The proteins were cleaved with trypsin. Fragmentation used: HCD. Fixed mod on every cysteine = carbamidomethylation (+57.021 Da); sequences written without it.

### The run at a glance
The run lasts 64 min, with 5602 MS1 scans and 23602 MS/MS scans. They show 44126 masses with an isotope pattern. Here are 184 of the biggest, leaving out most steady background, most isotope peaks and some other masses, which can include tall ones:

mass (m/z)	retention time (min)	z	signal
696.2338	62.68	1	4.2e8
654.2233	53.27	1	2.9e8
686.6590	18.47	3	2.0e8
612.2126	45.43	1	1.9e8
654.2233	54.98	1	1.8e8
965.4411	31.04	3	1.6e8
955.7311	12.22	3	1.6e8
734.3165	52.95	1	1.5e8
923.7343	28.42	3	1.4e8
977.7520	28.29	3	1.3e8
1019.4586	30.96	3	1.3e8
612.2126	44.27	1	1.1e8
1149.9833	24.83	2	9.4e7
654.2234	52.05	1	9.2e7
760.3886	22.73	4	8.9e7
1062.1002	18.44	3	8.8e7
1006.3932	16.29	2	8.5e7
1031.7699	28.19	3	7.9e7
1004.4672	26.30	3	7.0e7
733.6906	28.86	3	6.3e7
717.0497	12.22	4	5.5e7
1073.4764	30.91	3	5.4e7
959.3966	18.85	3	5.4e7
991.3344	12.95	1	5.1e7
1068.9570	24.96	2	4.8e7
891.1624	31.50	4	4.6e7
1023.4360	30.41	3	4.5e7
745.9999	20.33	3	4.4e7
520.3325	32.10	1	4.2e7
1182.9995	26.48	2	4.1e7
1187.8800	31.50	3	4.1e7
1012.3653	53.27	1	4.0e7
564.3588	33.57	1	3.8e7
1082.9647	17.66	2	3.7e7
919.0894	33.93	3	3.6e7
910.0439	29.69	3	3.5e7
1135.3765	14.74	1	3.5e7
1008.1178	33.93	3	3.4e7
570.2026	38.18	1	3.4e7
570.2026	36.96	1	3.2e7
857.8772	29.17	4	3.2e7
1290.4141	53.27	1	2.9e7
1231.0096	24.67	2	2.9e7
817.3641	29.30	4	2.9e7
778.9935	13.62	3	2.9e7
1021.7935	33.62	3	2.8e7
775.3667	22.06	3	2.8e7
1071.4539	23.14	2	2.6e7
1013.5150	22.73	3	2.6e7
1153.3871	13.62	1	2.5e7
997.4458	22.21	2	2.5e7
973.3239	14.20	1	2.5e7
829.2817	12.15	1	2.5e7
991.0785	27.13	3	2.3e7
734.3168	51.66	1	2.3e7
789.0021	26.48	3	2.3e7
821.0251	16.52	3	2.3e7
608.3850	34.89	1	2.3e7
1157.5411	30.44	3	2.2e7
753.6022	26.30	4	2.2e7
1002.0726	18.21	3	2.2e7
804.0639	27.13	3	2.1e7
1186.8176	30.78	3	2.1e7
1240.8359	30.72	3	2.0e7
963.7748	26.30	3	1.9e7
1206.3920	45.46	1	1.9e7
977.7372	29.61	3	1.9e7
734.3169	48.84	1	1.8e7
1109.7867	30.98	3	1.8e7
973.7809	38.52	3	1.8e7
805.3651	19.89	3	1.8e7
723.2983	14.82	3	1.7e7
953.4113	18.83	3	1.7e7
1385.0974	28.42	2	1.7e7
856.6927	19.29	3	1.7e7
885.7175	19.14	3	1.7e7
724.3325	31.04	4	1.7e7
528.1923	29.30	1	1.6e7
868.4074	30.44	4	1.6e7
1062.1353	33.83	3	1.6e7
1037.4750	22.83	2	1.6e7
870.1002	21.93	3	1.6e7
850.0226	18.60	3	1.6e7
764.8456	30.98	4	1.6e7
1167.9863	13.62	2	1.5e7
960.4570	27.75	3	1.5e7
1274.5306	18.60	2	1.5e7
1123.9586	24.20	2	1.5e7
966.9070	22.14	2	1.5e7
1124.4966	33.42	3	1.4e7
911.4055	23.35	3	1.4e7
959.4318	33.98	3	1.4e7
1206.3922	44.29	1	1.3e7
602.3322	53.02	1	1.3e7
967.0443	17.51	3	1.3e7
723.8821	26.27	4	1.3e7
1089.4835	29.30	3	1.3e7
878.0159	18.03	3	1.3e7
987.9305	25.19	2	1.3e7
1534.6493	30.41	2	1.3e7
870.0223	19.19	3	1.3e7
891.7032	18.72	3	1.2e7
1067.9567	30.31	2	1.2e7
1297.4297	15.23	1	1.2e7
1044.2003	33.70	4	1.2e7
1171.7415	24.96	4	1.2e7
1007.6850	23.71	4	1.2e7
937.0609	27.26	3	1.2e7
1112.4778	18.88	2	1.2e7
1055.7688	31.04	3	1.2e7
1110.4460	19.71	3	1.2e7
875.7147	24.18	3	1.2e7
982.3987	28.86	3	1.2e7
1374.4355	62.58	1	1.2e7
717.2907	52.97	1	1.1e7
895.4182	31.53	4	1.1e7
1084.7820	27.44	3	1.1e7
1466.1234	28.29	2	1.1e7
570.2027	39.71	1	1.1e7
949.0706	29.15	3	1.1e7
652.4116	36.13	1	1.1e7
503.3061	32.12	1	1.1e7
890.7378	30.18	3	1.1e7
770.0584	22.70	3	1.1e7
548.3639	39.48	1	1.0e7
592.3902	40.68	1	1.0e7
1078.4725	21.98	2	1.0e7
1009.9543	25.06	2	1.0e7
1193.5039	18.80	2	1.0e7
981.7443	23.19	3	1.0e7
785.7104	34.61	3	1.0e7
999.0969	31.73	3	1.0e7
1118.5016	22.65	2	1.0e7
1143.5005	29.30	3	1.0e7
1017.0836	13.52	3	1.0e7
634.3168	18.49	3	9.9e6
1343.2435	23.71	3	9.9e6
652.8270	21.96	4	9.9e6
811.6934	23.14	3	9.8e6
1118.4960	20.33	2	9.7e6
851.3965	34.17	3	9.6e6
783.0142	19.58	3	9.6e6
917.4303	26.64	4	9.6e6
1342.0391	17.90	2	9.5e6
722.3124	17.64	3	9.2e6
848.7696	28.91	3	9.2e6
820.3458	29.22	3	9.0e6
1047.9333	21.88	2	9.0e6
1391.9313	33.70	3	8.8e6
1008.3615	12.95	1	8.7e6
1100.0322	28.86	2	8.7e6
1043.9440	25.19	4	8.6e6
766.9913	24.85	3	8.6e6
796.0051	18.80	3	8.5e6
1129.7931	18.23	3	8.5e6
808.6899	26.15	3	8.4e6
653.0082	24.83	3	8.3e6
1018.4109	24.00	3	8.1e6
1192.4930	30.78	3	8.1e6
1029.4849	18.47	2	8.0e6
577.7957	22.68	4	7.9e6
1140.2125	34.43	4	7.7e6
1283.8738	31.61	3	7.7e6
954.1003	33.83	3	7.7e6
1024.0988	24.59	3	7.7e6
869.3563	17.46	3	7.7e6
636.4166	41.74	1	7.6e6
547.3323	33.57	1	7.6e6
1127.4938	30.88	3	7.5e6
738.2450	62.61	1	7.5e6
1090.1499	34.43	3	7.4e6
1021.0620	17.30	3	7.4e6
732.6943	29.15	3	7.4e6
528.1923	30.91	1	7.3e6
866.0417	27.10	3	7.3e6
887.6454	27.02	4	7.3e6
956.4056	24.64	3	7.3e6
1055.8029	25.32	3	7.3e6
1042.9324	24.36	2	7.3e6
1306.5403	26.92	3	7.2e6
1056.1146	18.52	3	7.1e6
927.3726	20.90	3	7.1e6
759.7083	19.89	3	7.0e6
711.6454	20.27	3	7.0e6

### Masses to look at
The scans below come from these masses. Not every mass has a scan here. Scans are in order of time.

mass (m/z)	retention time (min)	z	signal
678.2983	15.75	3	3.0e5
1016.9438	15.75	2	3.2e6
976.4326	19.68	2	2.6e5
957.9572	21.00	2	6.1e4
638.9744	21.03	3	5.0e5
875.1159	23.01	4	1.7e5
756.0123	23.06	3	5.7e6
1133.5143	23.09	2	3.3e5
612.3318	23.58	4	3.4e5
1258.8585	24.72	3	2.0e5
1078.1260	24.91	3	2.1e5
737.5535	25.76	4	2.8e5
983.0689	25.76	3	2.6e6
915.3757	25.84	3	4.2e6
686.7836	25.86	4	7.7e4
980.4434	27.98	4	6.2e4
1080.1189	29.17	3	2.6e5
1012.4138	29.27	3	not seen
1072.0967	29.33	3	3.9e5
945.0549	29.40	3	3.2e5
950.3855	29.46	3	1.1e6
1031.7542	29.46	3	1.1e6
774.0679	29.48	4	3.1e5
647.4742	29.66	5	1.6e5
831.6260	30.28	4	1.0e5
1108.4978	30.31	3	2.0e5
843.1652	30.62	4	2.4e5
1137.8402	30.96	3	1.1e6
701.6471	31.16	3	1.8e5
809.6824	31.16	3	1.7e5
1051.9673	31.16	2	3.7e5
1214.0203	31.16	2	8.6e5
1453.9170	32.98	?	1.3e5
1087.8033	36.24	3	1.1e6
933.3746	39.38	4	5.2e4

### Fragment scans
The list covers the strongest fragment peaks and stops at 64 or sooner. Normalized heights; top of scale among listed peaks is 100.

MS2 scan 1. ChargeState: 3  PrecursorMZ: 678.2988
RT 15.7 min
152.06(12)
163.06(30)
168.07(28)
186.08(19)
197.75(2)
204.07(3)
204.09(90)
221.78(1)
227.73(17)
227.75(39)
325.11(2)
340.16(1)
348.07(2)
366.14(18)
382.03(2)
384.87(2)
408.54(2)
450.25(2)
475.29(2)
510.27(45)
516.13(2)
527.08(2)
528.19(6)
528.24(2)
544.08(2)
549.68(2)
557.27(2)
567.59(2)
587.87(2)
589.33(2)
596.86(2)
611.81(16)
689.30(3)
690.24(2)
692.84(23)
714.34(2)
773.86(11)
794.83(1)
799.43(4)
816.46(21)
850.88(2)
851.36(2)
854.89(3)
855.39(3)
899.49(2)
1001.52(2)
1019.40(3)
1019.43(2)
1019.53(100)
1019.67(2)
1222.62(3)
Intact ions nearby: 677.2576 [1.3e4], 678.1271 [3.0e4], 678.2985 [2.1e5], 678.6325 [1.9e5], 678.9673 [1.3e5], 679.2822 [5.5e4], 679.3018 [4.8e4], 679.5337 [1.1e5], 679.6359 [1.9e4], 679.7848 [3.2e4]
Annotated peaks: y4 at 475.29 | y5 +N at 589.33 | b5 at 557.27 | HexNAc-2H2O oxonium at 168.07 | HexNAc-H2O oxonium at 186.08 | HexNAc oxonium at 204.09 | HexHexNAc oxonium at 366.14 | Y1(2+) at 510.27 | Hex2HexNAc oxonium at 528.19 | Y2(2+) at 611.81 | Y3(2+) at 692.84 | Y4(2+) at 773.86 | Y0 at 816.46 | Y5(2+) at 854.89 | Y1 at 1019.53 | Y2 at 1222.62 | Y5(2+) iso1 at 855.39
Proposed peptide: LN(HexNAc2Hex5)NSQIK
ID confidence: very likely, 90%

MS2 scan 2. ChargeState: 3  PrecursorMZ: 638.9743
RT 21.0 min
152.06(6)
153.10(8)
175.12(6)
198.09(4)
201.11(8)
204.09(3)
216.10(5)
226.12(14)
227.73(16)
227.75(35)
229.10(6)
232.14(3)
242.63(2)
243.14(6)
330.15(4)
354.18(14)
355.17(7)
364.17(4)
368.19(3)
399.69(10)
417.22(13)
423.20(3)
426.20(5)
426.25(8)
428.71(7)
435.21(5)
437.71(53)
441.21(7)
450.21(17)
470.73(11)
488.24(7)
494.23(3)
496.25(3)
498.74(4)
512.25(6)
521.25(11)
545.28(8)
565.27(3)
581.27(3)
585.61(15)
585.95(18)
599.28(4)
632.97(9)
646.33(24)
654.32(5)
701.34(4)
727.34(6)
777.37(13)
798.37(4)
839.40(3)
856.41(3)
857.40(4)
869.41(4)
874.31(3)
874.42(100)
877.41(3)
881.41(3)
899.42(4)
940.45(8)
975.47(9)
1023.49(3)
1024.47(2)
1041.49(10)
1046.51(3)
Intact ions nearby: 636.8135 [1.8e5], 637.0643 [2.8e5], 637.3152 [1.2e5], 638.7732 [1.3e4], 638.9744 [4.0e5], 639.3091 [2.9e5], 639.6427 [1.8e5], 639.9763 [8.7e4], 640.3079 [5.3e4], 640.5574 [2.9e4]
Annotated peaks: y1 +R at 175.12 | y2 +G at 232.14 | y4 +GQ at 417.22 | y5 +Q at 545.28 | y6 +T at 646.33 | y7 +M at 777.37 | y8 +P at 874.42 | y8(2+) at 437.71 | y9 +T at 975.47 | y9(2+) at 488.24 | y10 +A at 1046.51 | b4 at 368.19 | b5 +Q at 496.25 | b7 +SA at 654.32 | b9 +SQ at 869.41 | b10 +A at 940.45 | b11 +T at 1041.49 | y8-H2O at 856.41 | y8-H2O(2+) at 428.71 | y14-H2O(2+) at 701.34 | b6-H2O at 565.27 | b11-H2O at 1023.49 | b11-NH3 at 1024.47 | prec-H2O(3+) at 632.97 | QS-H2O internal at 198.09 | PM-CO internal at 201.11 | QS internal at 216.10 | PQ internal at 226.12 | PM internal at 229.10 | TPM internal at 330.15 | PQQ internal at 354.18 | PQQS internal at 441.21 | PQQSA internal at 512.25 | PQQSAS internal at 599.28
Proposed peptide: AAPQQSASQATPMTQGQGR
ID confidence: near certain, 99%

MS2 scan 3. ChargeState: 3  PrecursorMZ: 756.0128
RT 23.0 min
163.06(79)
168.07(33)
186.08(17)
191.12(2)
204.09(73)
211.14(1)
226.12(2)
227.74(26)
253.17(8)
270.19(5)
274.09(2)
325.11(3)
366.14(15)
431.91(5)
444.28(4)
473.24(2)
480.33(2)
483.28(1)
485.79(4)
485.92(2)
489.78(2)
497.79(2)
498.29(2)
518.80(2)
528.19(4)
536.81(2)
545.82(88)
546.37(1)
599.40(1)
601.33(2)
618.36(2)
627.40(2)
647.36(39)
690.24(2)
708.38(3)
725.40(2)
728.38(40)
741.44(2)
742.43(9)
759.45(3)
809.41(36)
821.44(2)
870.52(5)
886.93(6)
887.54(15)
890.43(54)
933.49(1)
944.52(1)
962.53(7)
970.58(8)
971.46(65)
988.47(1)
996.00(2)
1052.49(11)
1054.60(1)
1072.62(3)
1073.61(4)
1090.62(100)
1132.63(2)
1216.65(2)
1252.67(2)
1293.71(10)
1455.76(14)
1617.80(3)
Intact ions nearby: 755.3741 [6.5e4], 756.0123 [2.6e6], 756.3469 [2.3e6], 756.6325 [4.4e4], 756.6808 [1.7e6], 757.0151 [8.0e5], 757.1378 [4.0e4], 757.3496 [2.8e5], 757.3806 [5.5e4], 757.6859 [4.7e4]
Annotated peaks: y5 at 618.36 | b2 +LR at 270.19 | b4 +PL at 480.33 | b5 +F at 627.40 | b6 +N at 741.44 | y5-NH3 at 601.33 | b2-NH3 at 253.17 | a5 at 599.40 | HexNAc-2H2O oxonium at 168.07 | HexNAc-H2O oxonium at 186.08 | HexNAc oxonium at 204.09 | HexHexNAc oxonium at 366.14 | Y2(3+) at 431.91 | Y0(2+) at 444.28 | Y3(3+) at 485.92 | Hex2HexNAc oxonium at 528.19 | Y1(2+) at 545.82 | Y2(2+) at 647.36 | Y3(2+) at 728.38 | Y4(2+) at 809.41 | Y0 at 887.54 | Y5(2+) at 890.43 | Y1 at 1090.62 | Y2 at 1293.71 | Y3 at 1455.76 | Y4 at 1617.80 | PL internal at 211.14
Proposed peptide: LRPLFN(HexNAc2Hex6)K
ID confidence: very likely, 90%

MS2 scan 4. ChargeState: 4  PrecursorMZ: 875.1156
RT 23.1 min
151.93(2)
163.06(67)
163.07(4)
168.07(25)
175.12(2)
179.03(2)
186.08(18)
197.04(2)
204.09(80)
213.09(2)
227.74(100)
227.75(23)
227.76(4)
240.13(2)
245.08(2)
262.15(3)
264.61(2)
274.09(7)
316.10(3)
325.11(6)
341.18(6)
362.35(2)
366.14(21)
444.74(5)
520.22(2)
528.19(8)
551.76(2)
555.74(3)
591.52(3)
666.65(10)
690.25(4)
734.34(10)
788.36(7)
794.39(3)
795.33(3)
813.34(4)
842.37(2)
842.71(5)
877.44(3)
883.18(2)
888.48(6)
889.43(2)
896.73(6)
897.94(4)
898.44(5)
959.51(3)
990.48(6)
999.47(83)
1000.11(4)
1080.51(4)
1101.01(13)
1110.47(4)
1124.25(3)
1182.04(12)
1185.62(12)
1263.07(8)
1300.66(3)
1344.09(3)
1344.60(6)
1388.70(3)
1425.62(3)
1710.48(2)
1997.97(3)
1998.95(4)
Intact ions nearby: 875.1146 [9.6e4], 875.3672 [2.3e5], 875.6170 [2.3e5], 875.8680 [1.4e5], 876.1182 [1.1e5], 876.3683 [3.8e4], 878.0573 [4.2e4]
Annotated peaks: y1 +R at 175.12 | y2 +S at 262.15 | b2 +ED at 245.08 | b7 at 813.34 | b9(2+) +PE at 520.22 | b10 +A at 1110.47 | b10(2+) at 555.74 | b7-H2O at 795.33 | HexNAc-2H2O oxonium at 168.07 | HexNAc-H2O oxonium at 186.08 | HexNAc oxonium at 204.09 | HexHexNAc oxonium at 366.14 | Hex2HexNAc oxonium at 528.19 | Y3(4+) at 591.52 | Y1(3+) at 666.65 | Y2(3+) at 734.34 | Y3(3+) at 788.36 | Y0(2+) at 897.94 | Y1(2+) at 999.47 | Y2(2+) at 1101.01 | Y3(2+) at 1182.04 | Y4(2+) at 1263.07 | Y5(2+) at 1344.09 | PD internal at 213.09 | PDK internal at 341.18 | Y0(2+) iso1 at 898.44 | Y5(2+) iso1 at 1344.60
Proposed peptide: EDNPDKNPEAPLN(HexNAc2Hex8)VSR
ID confidence: very likely, 90%

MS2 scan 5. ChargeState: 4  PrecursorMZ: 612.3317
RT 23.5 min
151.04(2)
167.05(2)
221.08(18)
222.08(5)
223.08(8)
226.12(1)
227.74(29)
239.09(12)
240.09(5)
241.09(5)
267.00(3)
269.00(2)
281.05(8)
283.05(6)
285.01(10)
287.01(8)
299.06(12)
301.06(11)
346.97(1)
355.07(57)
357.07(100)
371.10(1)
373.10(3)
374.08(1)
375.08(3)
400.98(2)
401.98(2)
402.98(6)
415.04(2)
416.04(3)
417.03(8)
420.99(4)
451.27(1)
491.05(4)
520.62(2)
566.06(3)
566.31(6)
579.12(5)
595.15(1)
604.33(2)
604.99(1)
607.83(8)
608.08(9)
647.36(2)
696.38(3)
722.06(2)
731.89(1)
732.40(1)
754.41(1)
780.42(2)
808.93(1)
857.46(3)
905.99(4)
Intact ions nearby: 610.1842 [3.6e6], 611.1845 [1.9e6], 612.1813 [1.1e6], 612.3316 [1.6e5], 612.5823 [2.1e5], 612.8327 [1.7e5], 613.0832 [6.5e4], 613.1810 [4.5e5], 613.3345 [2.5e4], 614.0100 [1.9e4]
Annotated peaks: y14(2+) at 696.38 | y15(2+) +A at 731.89 | y16(2+) +P at 780.42 | y16(3+) at 520.62 | y17(2+) +G at 808.93 | y18(2+) +P at 857.46 | y19(2+) +P at 905.99 | y19(3+) at 604.33 | y22(3+) +PQK at 722.06 | y23(3+) +P at 754.41 | y23(4+) at 566.06 | prec-H2O(4+) at 607.83 | prec-NH3(4+) at 608.08 | y23(4+) iso1 at 566.31 | y15(2+) iso1 at 732.40
Proposed peptide: QGPPQKPPGPAGPIRQASQAGPGPR
ID confidence: very likely, 90%

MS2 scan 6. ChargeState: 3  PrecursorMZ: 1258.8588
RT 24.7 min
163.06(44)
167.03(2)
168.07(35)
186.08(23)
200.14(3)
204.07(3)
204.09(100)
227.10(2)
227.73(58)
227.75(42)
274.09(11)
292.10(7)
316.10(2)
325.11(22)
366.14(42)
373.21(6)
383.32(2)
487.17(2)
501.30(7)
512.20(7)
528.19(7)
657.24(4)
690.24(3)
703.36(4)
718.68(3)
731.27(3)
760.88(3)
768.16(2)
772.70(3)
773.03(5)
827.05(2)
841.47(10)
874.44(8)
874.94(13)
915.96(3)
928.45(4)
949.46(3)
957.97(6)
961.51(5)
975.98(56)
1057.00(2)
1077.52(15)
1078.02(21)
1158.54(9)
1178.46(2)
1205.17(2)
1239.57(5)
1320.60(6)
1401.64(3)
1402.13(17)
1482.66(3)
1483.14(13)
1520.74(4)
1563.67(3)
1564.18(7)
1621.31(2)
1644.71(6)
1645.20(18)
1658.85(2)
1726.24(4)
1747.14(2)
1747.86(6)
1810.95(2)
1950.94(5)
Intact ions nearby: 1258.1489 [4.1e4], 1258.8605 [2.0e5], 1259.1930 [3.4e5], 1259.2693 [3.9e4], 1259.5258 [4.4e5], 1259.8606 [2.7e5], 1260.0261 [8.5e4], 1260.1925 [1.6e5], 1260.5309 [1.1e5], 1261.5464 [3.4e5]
Annotated peaks: y3 +PEK at 373.21 | y4 +K at 501.30 | y14 at 1520.74 | y14(2+) at 760.88 | b7 at 703.36 | a2 at 200.14 | HexNAc-2H2O oxonium at 168.07 | HexNAc-H2O oxonium at 186.08 | HexNAc oxonium at 204.09 | HexHexNAc oxonium at 366.14 | Hex2HexNAc oxonium at 528.19 | Y2(3+) at 718.68 | Y3(3+) at 772.70 | Y0(2+) at 874.44 | Y1(2+) at 975.98 | Y2(2+) at 1077.52 | Y3(2+) at 1158.54 | Y4(2+) at 1239.57 | Y5(2+) at 1320.60 | Y0 at 1747.86 | Y1 at 1950.94 | PE internal at 227.10 | Y3(3+) iso1 at 773.03 | Y0(2+) iso1 at 874.94 | Y2(2+) iso1 at 1078.02
Proposed peptide: NLTSSSLNDISDKPEK with an N-glycan of about 2027 Da, composition not settled
ID confidence: very likely, 90%

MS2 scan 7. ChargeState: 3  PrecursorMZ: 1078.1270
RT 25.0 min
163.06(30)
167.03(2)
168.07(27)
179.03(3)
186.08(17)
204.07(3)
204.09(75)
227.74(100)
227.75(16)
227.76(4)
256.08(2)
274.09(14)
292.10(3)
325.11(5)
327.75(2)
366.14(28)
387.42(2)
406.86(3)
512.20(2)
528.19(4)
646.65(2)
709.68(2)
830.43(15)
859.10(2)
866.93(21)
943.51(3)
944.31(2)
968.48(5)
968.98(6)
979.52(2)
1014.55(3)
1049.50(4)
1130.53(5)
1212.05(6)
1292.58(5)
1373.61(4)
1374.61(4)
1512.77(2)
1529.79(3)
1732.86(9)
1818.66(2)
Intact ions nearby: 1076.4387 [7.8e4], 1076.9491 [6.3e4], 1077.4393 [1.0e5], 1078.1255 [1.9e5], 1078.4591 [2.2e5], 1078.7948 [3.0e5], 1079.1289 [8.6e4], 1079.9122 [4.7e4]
Annotated peaks: y8 at 830.43 | y9 +L at 943.51 | y10 +A at 1014.55 | HexNAc-2H2O oxonium at 168.07 | HexNAc-H2O oxonium at 186.08 | HexNAc oxonium at 204.09 | HexHexNAc oxonium at 366.14 | Hex2HexNAc oxonium at 528.19 | Y1(2+) at 866.93 | Y2(2+) at 968.48 | Y3(2+) at 1049.50 | Y4(2+) at 1130.53 | Y0 at 1529.79 | Y1 at 1732.86 | Y2(2+) iso1 at 968.98
Proposed peptide: VNSSQALPVDGSEVK, glycosylated (about 1703 Da of glycan, composition uncertain)
ID confidence: very likely, 90%

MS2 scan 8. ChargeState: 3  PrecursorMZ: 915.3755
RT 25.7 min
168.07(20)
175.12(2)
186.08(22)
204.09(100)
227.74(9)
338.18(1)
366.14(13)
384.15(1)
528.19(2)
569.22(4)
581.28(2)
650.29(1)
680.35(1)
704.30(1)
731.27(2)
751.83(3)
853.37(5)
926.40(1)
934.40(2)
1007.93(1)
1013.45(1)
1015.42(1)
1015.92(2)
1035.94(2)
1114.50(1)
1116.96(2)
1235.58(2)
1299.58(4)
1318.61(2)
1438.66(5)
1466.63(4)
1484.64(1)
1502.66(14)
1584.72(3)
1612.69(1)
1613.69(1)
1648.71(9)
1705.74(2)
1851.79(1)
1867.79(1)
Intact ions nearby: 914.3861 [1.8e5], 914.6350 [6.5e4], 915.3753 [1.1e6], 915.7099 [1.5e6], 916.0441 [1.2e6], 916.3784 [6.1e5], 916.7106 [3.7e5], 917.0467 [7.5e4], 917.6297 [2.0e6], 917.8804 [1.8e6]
Annotated peaks: y1 +R at 175.12 | y2 +Y at 338.18 | y4 +GW at 581.28 | y5 +V at 680.35 | y8 +GM(ox)E at 1013.45 | y9 +T at 1114.50 | HexNAc-2H2O oxonium at 168.07 | HexNAc-H2O oxonium at 186.08 | HexNAc oxonium at 204.09 | HexHexNAc oxonium at 366.14 | Hex2HexNAc oxonium at 528.19 | Y0(2+) at 650.29 | Y1(2+) at 751.83 | Y2(2+) at 853.37 | Y2+Fuc(2+) at 926.40 | Y3(2+) at 934.40 | Y4(2+) at 1015.42 | Y0 at 1299.58 | Y1 at 1502.66 | Y1+Fuc at 1648.71 | Y2 at 1705.74 | Y2+Fuc at 1851.79 | Y3 at 1867.79 | Y4(2+) iso1 at 1015.92
Proposed peptide: N(HexNAc4Hex3Fuc1)ATGM(ox)EVGWYR
ID confidence: very likely, 90%

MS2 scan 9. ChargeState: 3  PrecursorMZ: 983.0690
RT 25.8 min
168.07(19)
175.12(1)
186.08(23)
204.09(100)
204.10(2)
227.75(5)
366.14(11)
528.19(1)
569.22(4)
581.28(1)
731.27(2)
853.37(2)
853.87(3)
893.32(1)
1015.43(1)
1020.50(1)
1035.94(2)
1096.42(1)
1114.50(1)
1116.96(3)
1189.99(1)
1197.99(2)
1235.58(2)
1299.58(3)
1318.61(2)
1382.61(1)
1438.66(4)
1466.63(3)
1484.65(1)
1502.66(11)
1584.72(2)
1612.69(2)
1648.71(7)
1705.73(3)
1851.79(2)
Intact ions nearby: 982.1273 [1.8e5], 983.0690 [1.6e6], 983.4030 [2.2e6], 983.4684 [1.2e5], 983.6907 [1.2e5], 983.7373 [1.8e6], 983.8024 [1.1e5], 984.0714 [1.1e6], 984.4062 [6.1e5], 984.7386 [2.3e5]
Annotated peaks: y1 +R at 175.12 | y4 +GWY at 581.28 | y9 at 1114.50 | HexNAc-2H2O oxonium at 168.07 | HexNAc-H2O oxonium at 186.08 | HexNAc oxonium at 204.09 | HexHexNAc oxonium at 366.14 | Hex2HexNAc oxonium at 528.19 | Y2(2+) at 853.37 | Y4(2+) at 1015.43 | Y0 at 1299.58 | Y1 at 1502.66 | Y1+Fuc at 1648.71 | Y2 at 1705.73 | Y2+Fuc at 1851.79 | Y2(2+) iso1 at 853.87
Proposed peptide: N(HexNAc5Hex3Fuc1)ATGM(ox)EVGWYR
ID confidence: very likely, 90%

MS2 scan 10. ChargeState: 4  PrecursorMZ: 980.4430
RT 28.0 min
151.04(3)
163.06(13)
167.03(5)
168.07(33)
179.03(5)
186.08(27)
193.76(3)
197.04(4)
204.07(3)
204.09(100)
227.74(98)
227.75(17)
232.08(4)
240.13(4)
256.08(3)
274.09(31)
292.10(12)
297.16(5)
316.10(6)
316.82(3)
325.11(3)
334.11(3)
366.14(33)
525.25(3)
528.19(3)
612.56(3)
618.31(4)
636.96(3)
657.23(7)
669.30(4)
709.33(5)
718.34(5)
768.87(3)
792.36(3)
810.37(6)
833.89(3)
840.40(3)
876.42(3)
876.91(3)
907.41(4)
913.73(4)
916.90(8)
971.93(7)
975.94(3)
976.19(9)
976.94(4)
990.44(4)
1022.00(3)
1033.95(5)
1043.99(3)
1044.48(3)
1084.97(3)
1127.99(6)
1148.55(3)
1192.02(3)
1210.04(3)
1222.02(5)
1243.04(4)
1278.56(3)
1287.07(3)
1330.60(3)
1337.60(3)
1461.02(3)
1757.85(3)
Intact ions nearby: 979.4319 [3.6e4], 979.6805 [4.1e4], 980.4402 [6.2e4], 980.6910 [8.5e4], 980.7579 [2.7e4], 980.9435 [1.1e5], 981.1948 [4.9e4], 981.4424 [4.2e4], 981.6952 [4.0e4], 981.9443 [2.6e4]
Annotated peaks: y14 at 1337.60 | y14(2+) at 669.30 | y18(2+) at 916.90 | y19(2+) +F at 990.44 | y20(2+) +S at 1033.95 | y22(2+) +ST at 1127.99 | y23(2+) +Q at 1192.02 | b8 at 709.33 | b9 +T at 810.37 | b10 +P at 907.41 | b12(2+) +AA at 525.25 | b13 +V at 1148.55 | b14(2+) +S at 618.31 | b16(2+) +EA at 718.34 | b17(2+) +T at 768.87 | b19(2+) +QS at 876.42 | b22(2+) +TSF at 1043.99 | b9-H2O at 792.36 | prec-H2O(4+) at 975.94 | prec-NH3(4+) at 976.19
Proposed peptide: STHSGPAATPAAVSEATQSTSFPTCHPPQSGGSSSM(ox)ATSK
ID confidence: very likely, 90%

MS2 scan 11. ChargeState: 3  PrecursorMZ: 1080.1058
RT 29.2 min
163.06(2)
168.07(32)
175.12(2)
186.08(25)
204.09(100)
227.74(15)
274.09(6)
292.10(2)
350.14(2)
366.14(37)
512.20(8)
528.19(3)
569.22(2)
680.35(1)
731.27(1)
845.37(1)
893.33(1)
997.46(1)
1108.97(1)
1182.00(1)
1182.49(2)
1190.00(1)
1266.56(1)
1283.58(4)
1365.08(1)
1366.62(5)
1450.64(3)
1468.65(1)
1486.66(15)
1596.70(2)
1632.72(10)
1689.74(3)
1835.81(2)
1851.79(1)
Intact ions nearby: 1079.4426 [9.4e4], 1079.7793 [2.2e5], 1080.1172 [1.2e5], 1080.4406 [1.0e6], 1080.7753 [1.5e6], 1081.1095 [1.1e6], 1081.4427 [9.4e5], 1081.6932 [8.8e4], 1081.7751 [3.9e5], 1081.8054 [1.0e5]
Annotated peaks: y1 +R at 175.12 | y5 at 680.35 | y8 +GME at 997.46 | HexNAc-2H2O oxonium at 168.07 | HexNAc-H2O oxonium at 186.08 | HexNAc oxonium at 204.09 | NeuAc-H2O oxonium at 274.09 | NeuAc oxonium at 292.10 | HexHexNAc oxonium at 366.14 | Hex2HexNAc oxonium at 528.19 | Y2(2+) at 845.37 | Y0 at 1283.58 | Y1 at 1486.66 | Y2 at 1689.74 | Y3 at 1851.79
Proposed peptide: NATGMEVGWYR plus an N-glycan near 1955 Da; its composition is open
ID confidence: very likely, 90%

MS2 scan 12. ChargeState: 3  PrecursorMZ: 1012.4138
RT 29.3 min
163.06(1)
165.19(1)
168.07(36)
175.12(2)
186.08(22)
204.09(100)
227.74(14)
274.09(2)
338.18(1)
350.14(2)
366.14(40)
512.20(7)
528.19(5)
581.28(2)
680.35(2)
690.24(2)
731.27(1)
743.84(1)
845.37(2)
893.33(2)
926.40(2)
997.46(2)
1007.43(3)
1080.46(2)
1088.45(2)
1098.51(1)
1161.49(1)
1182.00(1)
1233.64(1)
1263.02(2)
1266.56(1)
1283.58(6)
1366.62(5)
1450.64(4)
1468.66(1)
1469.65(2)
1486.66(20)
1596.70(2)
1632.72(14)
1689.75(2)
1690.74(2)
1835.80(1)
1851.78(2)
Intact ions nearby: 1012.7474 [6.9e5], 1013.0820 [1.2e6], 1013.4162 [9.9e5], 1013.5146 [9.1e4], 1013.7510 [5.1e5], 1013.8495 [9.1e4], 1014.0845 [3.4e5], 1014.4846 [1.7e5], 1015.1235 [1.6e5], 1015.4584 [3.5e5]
Annotated peaks: y1 +R at 175.12 | y2 +Y at 338.18 | y4 +GW at 581.28 | y5 +V at 680.35 | y8 +GME at 997.46 | y9 +T at 1098.51 | HexNAc-2H2O oxonium at 168.07 | HexNAc-H2O oxonium at 186.08 | HexNAc oxonium at 204.09 | NeuAc-H2O oxonium at 274.09 | HexHexNAc oxonium at 366.14 | Hex2HexNAc oxonium at 528.19 | Y1(2+) at 743.84 | Y2(2+) at 845.37 | Y3(2+) at 926.40 | Y4(2+) at 1007.43 | Y5(2+) at 1088.45 | Y0 at 1283.58 | Y1 at 1486.66 | Y2 at 1689.75 | Y3 at 1851.78
Proposed peptide: NATGMEVGWYR carrying about 1752 Da of N-glycan of unsettled composition
ID confidence: very likely, 90%

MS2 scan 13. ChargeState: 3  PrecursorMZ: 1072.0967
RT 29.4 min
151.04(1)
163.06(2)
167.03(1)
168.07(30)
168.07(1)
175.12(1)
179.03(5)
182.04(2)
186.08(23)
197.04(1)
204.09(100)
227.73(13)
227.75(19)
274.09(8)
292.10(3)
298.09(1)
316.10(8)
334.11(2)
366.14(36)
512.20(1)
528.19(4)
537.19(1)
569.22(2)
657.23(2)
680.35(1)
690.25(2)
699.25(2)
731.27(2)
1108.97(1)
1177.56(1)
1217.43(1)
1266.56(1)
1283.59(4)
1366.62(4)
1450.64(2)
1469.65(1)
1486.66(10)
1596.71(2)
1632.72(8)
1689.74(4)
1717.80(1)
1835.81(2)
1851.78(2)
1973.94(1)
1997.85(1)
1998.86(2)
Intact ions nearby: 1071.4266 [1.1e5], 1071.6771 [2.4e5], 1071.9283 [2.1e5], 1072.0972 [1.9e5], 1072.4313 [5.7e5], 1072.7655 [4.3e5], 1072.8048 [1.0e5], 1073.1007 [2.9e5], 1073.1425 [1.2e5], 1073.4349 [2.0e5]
Annotated peaks: y1 +R at 175.12 | y5 at 680.35 | b2-H2O at 168.07 | HexNAc-2H2O oxonium at 168.07 | HexNAc-H2O oxonium at 186.08 | HexNAc oxonium at 204.09 | HexHexNAc oxonium at 366.14 | HexHexNAcFuc oxonium at 512.20 | Hex2HexNAc oxonium at 528.19 | Y0 at 1283.59 | Y1 at 1486.66 | Y1+Fuc at 1632.72 | Y2 at 1689.74 | Y2+Fuc at 1835.81 | Y3 at 1851.78
Proposed peptide: NATGMEVGWYR with an N-glycan of about 1931 Da, composition not settled
ID confidence: very likely, 90%

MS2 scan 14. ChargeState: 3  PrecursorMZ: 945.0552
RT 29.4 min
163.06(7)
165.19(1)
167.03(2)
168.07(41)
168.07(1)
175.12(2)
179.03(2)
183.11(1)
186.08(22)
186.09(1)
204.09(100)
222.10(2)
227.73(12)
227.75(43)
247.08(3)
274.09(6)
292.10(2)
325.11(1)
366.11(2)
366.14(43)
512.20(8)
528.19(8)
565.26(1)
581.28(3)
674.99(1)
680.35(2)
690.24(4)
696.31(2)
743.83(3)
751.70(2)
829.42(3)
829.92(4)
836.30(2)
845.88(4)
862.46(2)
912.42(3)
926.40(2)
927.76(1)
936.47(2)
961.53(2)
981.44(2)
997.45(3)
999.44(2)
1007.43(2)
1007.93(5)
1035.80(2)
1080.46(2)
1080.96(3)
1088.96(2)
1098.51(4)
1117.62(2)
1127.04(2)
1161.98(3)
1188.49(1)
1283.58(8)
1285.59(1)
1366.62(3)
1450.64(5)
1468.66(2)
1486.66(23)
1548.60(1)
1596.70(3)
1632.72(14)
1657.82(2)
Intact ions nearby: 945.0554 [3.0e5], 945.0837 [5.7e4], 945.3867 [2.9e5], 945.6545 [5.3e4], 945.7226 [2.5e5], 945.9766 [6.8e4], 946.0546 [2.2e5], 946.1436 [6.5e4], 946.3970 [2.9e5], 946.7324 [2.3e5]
Annotated peaks: y1 +R at 175.12 | y4 +GWY at 581.28 | y5 +V at 680.35 | y8 +GME at 997.45 | y9 +T at 1098.51 | b2 +NA at 186.09 | b2-H2O at 168.07 | HexNAc-2H2O oxonium at 168.07 | HexNAc-H2O oxonium at 186.08 | HexNAc oxonium at 204.09 | HexHexNAc oxonium at 366.14 | HexHexNAcFuc oxonium at 512.20 | Hex2HexNAc oxonium at 528.19 | Y1(2+) at 743.83 | Y3(2+) at 926.40 | Y4(2+) at 1007.43 | Y0 at 1283.58 | Y1 at 1486.66 | Y1+Fuc at 1632.72 | Y4(2+) iso1 at 1007.93
Proposed peptide: NATGMEVGWYR carrying about 1550 Da of N-glycan of unsettled composition
ID confidence: very likely, 90%

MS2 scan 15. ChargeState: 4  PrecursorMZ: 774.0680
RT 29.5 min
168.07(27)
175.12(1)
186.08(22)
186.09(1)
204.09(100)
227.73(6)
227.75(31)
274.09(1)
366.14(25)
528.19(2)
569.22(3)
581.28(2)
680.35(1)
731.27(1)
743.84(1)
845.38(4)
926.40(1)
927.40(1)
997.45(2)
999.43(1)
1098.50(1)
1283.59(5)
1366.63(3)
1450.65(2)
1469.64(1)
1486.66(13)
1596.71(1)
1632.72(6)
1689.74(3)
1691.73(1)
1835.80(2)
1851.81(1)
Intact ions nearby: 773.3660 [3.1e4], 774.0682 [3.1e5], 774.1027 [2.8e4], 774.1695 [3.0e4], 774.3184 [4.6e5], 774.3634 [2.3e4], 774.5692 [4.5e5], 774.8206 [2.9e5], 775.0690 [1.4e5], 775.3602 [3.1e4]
Annotated peaks: y1 +R at 175.12 | y4 +GWY at 581.28 | y5 +V at 680.35 | y8 +GME at 997.45 | y9 +T at 1098.50 | b2 +NA at 186.09 | HexNAc-2H2O oxonium at 168.07 | HexNAc-H2O oxonium at 186.08 | HexNAc oxonium at 204.09 | HexHexNAc oxonium at 366.14 | Hex2HexNAc oxonium at 528.19 | Y1(2+) at 743.84 | Y2(2+) at 845.38 | Y3(2+) at 926.40 | Y0 at 1283.59 | Y1 at 1486.66 | Y1+Fuc at 1632.72 | Y2 at 1689.74 | Y2+Fuc at 1835.80 | Y3 at 1851.81
Proposed peptide: N(HexNAc5Hex4Fuc1)ATGMEVGWYR
ID confidence: very likely, 90%

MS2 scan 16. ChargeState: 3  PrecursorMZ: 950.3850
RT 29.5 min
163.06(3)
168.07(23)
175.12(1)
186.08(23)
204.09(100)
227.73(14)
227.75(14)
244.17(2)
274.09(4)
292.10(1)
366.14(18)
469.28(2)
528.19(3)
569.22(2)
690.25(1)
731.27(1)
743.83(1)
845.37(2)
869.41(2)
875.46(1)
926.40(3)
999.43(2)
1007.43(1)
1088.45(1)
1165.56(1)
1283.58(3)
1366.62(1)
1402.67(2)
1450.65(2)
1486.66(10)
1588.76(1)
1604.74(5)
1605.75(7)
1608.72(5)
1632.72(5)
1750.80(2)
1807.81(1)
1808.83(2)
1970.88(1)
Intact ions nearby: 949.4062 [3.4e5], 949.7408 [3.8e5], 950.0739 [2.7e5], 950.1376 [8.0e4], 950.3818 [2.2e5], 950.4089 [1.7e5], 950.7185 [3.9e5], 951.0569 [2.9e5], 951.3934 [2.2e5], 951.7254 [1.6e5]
Annotated peaks: -
Proposed peptide: no peptide assigned

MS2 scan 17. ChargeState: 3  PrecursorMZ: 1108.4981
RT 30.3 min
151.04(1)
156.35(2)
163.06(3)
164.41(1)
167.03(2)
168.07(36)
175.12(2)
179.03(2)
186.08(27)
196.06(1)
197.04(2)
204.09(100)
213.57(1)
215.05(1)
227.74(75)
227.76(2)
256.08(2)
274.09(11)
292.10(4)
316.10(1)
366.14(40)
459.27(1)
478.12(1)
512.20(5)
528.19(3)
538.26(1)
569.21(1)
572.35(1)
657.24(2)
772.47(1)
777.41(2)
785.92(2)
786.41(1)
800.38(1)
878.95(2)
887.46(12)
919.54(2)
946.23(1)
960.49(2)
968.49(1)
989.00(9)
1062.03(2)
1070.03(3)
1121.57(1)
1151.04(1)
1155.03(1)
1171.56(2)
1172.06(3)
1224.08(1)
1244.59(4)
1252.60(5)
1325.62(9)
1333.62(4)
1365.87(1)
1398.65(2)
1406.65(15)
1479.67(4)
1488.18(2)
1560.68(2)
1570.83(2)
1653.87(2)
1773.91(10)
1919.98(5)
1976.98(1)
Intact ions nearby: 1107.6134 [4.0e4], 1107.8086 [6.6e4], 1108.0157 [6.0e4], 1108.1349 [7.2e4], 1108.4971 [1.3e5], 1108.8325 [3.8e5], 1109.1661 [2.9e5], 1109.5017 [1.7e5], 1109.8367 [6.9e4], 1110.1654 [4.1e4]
Annotated peaks: y1 +R at 175.12 | y4 +GNL at 459.27 | y5 +L at 572.35 | y7 +TV at 772.47 | y8 +F at 919.54 | b5 at 538.26 | HexNAc-2H2O oxonium at 168.07 | HexNAc-H2O oxonium at 186.08 | HexNAc oxonium at 204.09 | HexHexNAc oxonium at 366.14 | HexHexNAcFuc oxonium at 512.20 | Hex2HexNAc oxonium at 528.19 | Y0(2+) at 785.92 | Y1(2+) at 887.46 | Y1+Fuc(2+) at 960.49 | Y2(2+) at 989.00 | Y2+Fuc(2+) at 1062.03 | Y3(2+) at 1070.03 | Y4(2+) at 1151.04 | Y0 at 1570.83 | Y1 at 1773.91 | Y1+Fuc at 1919.98 | Y2 at 1976.98
Proposed peptide: VETAHNFTVLGNLR plus an N-glycan near 1753 Da; its composition is open
ID confidence: very likely, 90%

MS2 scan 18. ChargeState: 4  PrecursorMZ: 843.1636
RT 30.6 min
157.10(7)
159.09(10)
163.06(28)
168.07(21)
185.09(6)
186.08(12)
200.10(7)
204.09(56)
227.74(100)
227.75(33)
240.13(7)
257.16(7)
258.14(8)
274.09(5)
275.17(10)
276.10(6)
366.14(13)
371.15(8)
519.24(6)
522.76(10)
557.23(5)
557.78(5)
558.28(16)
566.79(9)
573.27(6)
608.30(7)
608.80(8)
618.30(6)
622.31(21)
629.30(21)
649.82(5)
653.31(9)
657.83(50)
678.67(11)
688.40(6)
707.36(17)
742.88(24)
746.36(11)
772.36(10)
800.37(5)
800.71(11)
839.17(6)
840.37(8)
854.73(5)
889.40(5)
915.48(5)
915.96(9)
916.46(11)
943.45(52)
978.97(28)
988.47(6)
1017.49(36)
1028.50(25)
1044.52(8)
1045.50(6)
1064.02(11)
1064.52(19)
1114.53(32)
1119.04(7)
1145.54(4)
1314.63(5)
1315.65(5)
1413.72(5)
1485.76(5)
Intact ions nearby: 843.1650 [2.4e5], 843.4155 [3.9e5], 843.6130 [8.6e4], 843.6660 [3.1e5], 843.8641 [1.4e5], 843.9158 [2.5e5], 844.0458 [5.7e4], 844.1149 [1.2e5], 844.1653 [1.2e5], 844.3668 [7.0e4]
Annotated peaks: y2 +QK at 275.17 | y4 +ED at 519.24 | y10 at 1017.49 | y11 +P at 1114.53 | y11(2+) at 557.78 | y18(2+) at 943.45 | y18(3+) at 629.30 | y19(2+) +A at 978.97 | y20(2+) +V at 1028.50 | y21(2+) +A at 1064.02 | b2 +VG at 157.10 | b6 at 618.30 | b9 +PSL at 915.48 | b10 +E at 1044.52 | b10(2+) at 522.76 | b11(2+) +A at 558.28 | b12(2+) +Q at 622.31 | b13 +A at 1314.63 | b13(2+) at 657.83 | b14 +V at 1413.72 | b14(2+) at 707.36 | b15(2+) +A at 742.88 | b21(2+) at 1064.52 | y2-H2O at 257.16 | y2-NH3 at 258.14 | y22-H2O(2+) at 1119.04 | PS internal at 185.09 | AQ internal at 200.10 | PSGE internal at 371.15 | PSGEW internal at 557.23 | imm W at 159.09
Proposed peptide: VGSSMRPSLEAQAVAPSGEWSKPPSGSAVEDQK
ID confidence: very likely, 90%

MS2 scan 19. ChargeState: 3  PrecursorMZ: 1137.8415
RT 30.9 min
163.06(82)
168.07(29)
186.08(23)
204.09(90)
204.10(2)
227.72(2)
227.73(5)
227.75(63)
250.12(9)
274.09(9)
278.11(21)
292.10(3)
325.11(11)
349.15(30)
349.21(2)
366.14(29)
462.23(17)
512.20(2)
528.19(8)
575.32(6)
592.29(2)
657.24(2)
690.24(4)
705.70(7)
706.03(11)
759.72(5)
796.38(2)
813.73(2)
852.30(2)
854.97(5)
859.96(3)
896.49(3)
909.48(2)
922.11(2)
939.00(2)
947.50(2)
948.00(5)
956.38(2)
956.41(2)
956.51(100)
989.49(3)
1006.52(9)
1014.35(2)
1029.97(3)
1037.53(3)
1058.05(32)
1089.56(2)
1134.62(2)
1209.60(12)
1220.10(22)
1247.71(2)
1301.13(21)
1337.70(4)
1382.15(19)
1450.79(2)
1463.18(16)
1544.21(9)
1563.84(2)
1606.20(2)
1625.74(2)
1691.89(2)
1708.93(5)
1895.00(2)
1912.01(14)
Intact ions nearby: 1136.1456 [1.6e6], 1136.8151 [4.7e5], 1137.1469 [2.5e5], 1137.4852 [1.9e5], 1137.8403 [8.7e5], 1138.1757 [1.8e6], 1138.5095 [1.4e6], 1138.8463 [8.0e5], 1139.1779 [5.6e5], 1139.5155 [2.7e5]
Annotated peaks: y3 +TTK at 349.21 | y5 +NE at 592.29 | y7 +GF at 796.38 | y8 +I at 909.48 | y9 +P at 1006.52 | y10 +K at 1134.62 | y11 +I at 1247.71 | b2 +NY at 278.11 | b3 +A at 349.15 | b4 +I at 462.23 | b5 +I at 575.32 | y9-NH3 at 989.49 | a2 at 250.12 | HexNAc-2H2O oxonium at 168.07 | HexNAc-H2O oxonium at 186.08 | HexNAc oxonium at 204.09 | HexHexNAc oxonium at 366.14 | Hex2HexNAc oxonium at 528.19 | Y2(3+) at 705.70 | Y3(3+) at 759.72 | Y4(3+) at 813.73 | Y0(2+) at 854.97 | Y1(2+) at 956.51 | Y2(2+) at 1058.05 | Y4(2+) at 1220.10 | Y5(2+) at 1301.13 | Y0 at 1708.93 | Y1 at 1912.01 | Y2(3+) iso1 at 706.03
Proposed peptide: NYAIIKPIGFNETTK, glycosylated (about 1703 Da of glycan, composition uncertain)
ID confidence: very likely, 90%

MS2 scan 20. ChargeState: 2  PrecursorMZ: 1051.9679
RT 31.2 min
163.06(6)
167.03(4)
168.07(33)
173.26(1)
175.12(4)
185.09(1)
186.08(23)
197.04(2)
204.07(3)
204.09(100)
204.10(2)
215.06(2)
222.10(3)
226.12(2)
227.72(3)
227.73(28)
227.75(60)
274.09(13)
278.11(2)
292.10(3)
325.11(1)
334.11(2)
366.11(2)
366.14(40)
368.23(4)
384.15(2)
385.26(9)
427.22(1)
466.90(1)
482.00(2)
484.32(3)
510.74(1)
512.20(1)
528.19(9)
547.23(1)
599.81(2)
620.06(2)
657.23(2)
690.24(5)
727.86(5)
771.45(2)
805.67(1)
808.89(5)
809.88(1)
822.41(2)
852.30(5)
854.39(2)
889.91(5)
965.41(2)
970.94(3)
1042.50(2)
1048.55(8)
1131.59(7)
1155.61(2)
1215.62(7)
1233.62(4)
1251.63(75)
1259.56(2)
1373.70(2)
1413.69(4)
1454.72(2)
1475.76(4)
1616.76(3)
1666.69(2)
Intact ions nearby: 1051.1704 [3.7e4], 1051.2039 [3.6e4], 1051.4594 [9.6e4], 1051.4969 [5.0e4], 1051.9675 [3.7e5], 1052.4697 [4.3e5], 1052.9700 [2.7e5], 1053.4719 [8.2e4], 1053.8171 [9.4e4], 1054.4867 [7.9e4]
Annotated peaks: y1 +R at 175.12 | y3 +PI at 385.26 | y4 +V at 484.32 | y6 +TW at 771.45 | b2 +NY at 278.11 | y3-NH3 at 368.23 | b4-H2O at 547.23 | HexNAc-2H2O oxonium at 168.07 | HexNAc-H2O oxonium at 186.08 | HexNAc oxonium at 204.09 | HexHexNAc oxonium at 366.14 | Hex2HexNAc oxonium at 528.19 | Y2(2+) at 727.86 | Y3(2+) at 808.89 | Y4(2+) at 889.91 | Y5(2+) at 970.94 | Y0 at 1048.55 | Y1 at 1251.63 | Y2 at 1454.72 | Y3 at 1616.76
Proposed peptide: NYTWVPIR, glycosylated (about 1054 Da of glycan, composition uncertain)
ID confidence: very likely, 90%

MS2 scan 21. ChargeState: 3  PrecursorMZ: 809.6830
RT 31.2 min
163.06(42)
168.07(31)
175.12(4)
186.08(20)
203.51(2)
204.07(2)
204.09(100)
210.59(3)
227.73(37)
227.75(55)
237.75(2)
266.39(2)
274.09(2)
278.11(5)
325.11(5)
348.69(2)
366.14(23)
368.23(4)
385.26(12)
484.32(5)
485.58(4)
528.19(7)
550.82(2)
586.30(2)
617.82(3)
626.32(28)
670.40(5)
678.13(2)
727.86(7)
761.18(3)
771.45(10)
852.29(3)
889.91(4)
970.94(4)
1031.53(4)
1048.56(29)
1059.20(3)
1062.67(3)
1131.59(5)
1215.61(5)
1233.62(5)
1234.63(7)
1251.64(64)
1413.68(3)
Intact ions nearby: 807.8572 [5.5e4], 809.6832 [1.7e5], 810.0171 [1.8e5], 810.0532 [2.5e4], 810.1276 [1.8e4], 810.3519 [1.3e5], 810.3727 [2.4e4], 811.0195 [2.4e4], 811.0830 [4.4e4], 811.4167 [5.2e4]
Annotated peaks: y1 +R at 175.12 | y3 +PI at 385.26 | y4 +V at 484.32 | y5 +W at 670.40 | y6 +T at 771.45 | b2 +NY at 278.11 | y3-NH3 at 368.23 | HexNAc-2H2O oxonium at 168.07 | HexNAc-H2O oxonium at 186.08 | HexNAc oxonium at 204.09 | HexHexNAc oxonium at 366.14 | Y2(3+) at 485.58 | Hex2HexNAc oxonium at 528.19 | Y1(2+) at 626.32 | Y2(2+) at 727.86 | Y4(2+) at 889.91 | Y5(2+) at 970.94 | Y0 at 1048.56 | Y1 at 1251.64
Proposed peptide: N(HexNAc2Hex6)YTWVPIR
ID confidence: very likely, 90%

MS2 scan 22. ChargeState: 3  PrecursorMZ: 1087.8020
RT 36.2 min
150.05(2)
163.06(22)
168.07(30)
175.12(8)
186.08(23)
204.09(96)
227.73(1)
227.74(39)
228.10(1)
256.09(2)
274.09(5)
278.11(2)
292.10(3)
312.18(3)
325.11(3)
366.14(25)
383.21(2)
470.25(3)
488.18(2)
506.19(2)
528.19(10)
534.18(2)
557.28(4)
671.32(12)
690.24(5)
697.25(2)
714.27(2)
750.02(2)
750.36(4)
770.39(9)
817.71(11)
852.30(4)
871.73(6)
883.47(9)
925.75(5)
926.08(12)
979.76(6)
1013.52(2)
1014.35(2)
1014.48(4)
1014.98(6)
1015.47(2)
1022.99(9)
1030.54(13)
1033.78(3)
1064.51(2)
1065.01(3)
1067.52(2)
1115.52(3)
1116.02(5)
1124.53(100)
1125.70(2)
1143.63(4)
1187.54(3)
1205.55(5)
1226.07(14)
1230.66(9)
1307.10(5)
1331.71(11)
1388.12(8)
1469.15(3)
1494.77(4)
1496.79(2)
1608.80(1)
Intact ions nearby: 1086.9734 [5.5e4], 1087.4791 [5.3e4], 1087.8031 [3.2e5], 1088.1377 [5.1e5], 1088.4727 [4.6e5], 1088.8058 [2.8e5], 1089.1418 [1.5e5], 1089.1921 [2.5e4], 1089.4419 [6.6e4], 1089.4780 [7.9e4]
Annotated peaks: y1 +R at 175.12 | y2 +H at 312.18 | y3 +A at 383.21 | y4 +S at 470.25 | y5 +S at 557.28 | y6 +N at 671.32 | y7 +V at 770.39 | y8 +L at 883.47 | y9 +F at 1030.54 | y10 +L at 1143.63 | y11 +S at 1230.66 | y12 +T at 1331.71 | y13 +Y at 1494.77 | b6 at 714.27 | y9-NH3 at 1013.52 | b3-H2O at 256.09 | b5-NH3 at 534.18 | b6-NH3 at 697.25 | HexNAc-2H2O oxonium at 168.07 | HexNAc-H2O oxonium at 186.08 | HexNAc oxonium at 204.09 | HexHexNAc oxonium at 366.14 | Hex2HexNAc oxonium at 528.19 | Y1(3+) at 750.02 | Y2(3+) at 817.71 | Y3(3+) at 871.73 | Y4(3+) at 925.75 | Y5(3+) at 979.76 | Y0(2+) at 1022.99 | Y1(2+) at 1124.53 | Y2(2+) at 1226.07 | Y3(2+) at 1307.10 | Y4(2+) at 1388.12 | Y5(2+) at 1469.15 | YN internal at 278.11 | Y1(3+) iso1 at 750.36 | Y4(3+) iso1 at 926.08
Proposed peptide: DGTYNYTSLFLVNSSAHR plus an N-glycan near 1216 Da; its composition is open
ID confidence: very likely, 90%

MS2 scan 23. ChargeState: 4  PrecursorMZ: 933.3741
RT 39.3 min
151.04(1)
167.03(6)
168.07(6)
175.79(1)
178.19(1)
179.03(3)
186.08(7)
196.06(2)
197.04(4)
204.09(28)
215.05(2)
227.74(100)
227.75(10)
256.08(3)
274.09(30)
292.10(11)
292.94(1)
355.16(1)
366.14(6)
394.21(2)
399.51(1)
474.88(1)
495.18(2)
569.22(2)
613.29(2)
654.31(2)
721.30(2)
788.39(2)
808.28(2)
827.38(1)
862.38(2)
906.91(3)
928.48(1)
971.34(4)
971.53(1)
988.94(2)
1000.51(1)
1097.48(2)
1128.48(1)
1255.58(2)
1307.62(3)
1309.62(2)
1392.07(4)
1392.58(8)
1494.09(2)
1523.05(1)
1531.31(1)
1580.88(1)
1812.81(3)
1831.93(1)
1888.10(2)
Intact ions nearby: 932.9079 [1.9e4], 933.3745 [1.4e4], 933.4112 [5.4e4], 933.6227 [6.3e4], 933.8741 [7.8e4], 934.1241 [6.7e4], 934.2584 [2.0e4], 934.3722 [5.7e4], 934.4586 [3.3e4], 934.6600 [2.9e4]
Annotated peaks: -
Proposed peptide: no reliable match

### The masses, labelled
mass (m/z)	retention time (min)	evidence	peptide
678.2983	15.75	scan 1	LN(HexNAc2Hex5)NSQIK
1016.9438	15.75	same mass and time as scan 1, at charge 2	LN(HexNAc2Hex5)NSQIK
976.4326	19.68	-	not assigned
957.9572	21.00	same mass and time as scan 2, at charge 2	AAPQQSASQATPMTQGQGR
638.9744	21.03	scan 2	AAPQQSASQATPMTQGQGR
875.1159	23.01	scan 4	EDNPDKNPEAPLN(HexNAc2Hex8)VSR
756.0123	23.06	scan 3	LRPLFN(HexNAc2Hex6)K
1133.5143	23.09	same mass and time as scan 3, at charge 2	LRPLFN(HexNAc2Hex6)K
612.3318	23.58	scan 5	QGPPQKPPGPAGPIRQASQAGPGPR
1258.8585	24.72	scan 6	NLTSSSLNDISDKPEK plus an N-glycan near 2027 Da; its composition is open
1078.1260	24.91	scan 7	VNSSQALPVDGSEVK, glycosylated (about 1703 Da of glycan, composition uncertain)
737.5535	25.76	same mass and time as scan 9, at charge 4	N(HexNAc5Hex3Fuc1)ATGM(ox)EVGWYR
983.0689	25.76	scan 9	N(HexNAc5Hex3Fuc1)ATGM(ox)EVGWYR
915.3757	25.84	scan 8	N(HexNAc4Hex3Fuc1)ATGM(ox)EVGWYR
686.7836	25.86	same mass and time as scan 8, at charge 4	N(HexNAc4Hex3Fuc1)ATGM(ox)EVGWYR
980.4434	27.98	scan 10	STHSGPAATPAAVSEATQSTSFPTCHPPQSGGSSSM(ox)ATSK
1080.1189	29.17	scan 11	NATGMEVGWYR plus an N-glycan near 1955 Da; its composition is open
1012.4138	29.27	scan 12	NATGMEVGWYR carrying about 1752 Da of N-glycan of unsettled composition
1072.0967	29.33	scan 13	NATGMEVGWYR with an N-glycan of about 1931 Da, composition not settled
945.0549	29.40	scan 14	NATGMEVGWYR carrying about 1550 Da of N-glycan of unsettled composition
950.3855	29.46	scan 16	not assigned
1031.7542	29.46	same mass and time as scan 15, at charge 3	N(HexNAc5Hex4Fuc1)ATGMEVGWYR
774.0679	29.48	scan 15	N(HexNAc5Hex4Fuc1)ATGMEVGWYR
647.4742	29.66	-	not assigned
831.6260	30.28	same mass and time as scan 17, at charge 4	VETAHNFTVLGNLR, glycosylated (about 1753 Da of glycan, composition uncertain)
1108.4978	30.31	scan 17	VETAHNFTVLGNLR plus an N-glycan near 1753 Da; its composition is open
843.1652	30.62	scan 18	VGSSMRPSLEAQAVAPSGEWSKPPSGSAVEDQK
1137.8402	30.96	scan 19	NYAIIKPIGFNETTK carrying about 1703 Da of N-glycan of unsettled composition
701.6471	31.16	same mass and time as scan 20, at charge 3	NYTWVPIR, glycosylated (about 1054 Da of glycan, composition uncertain)
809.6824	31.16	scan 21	N(HexNAc2Hex6)YTWVPIR
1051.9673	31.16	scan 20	NYTWVPIR carrying about 1054 Da of N-glycan of unsettled composition
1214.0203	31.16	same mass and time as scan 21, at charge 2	N(HexNAc2Hex6)YTWVPIR
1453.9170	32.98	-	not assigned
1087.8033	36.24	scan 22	DGTYNYTSLFLVNSSAHR, glycosylated (about 1216 Da of glycan, composition uncertain)
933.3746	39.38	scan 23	not assigned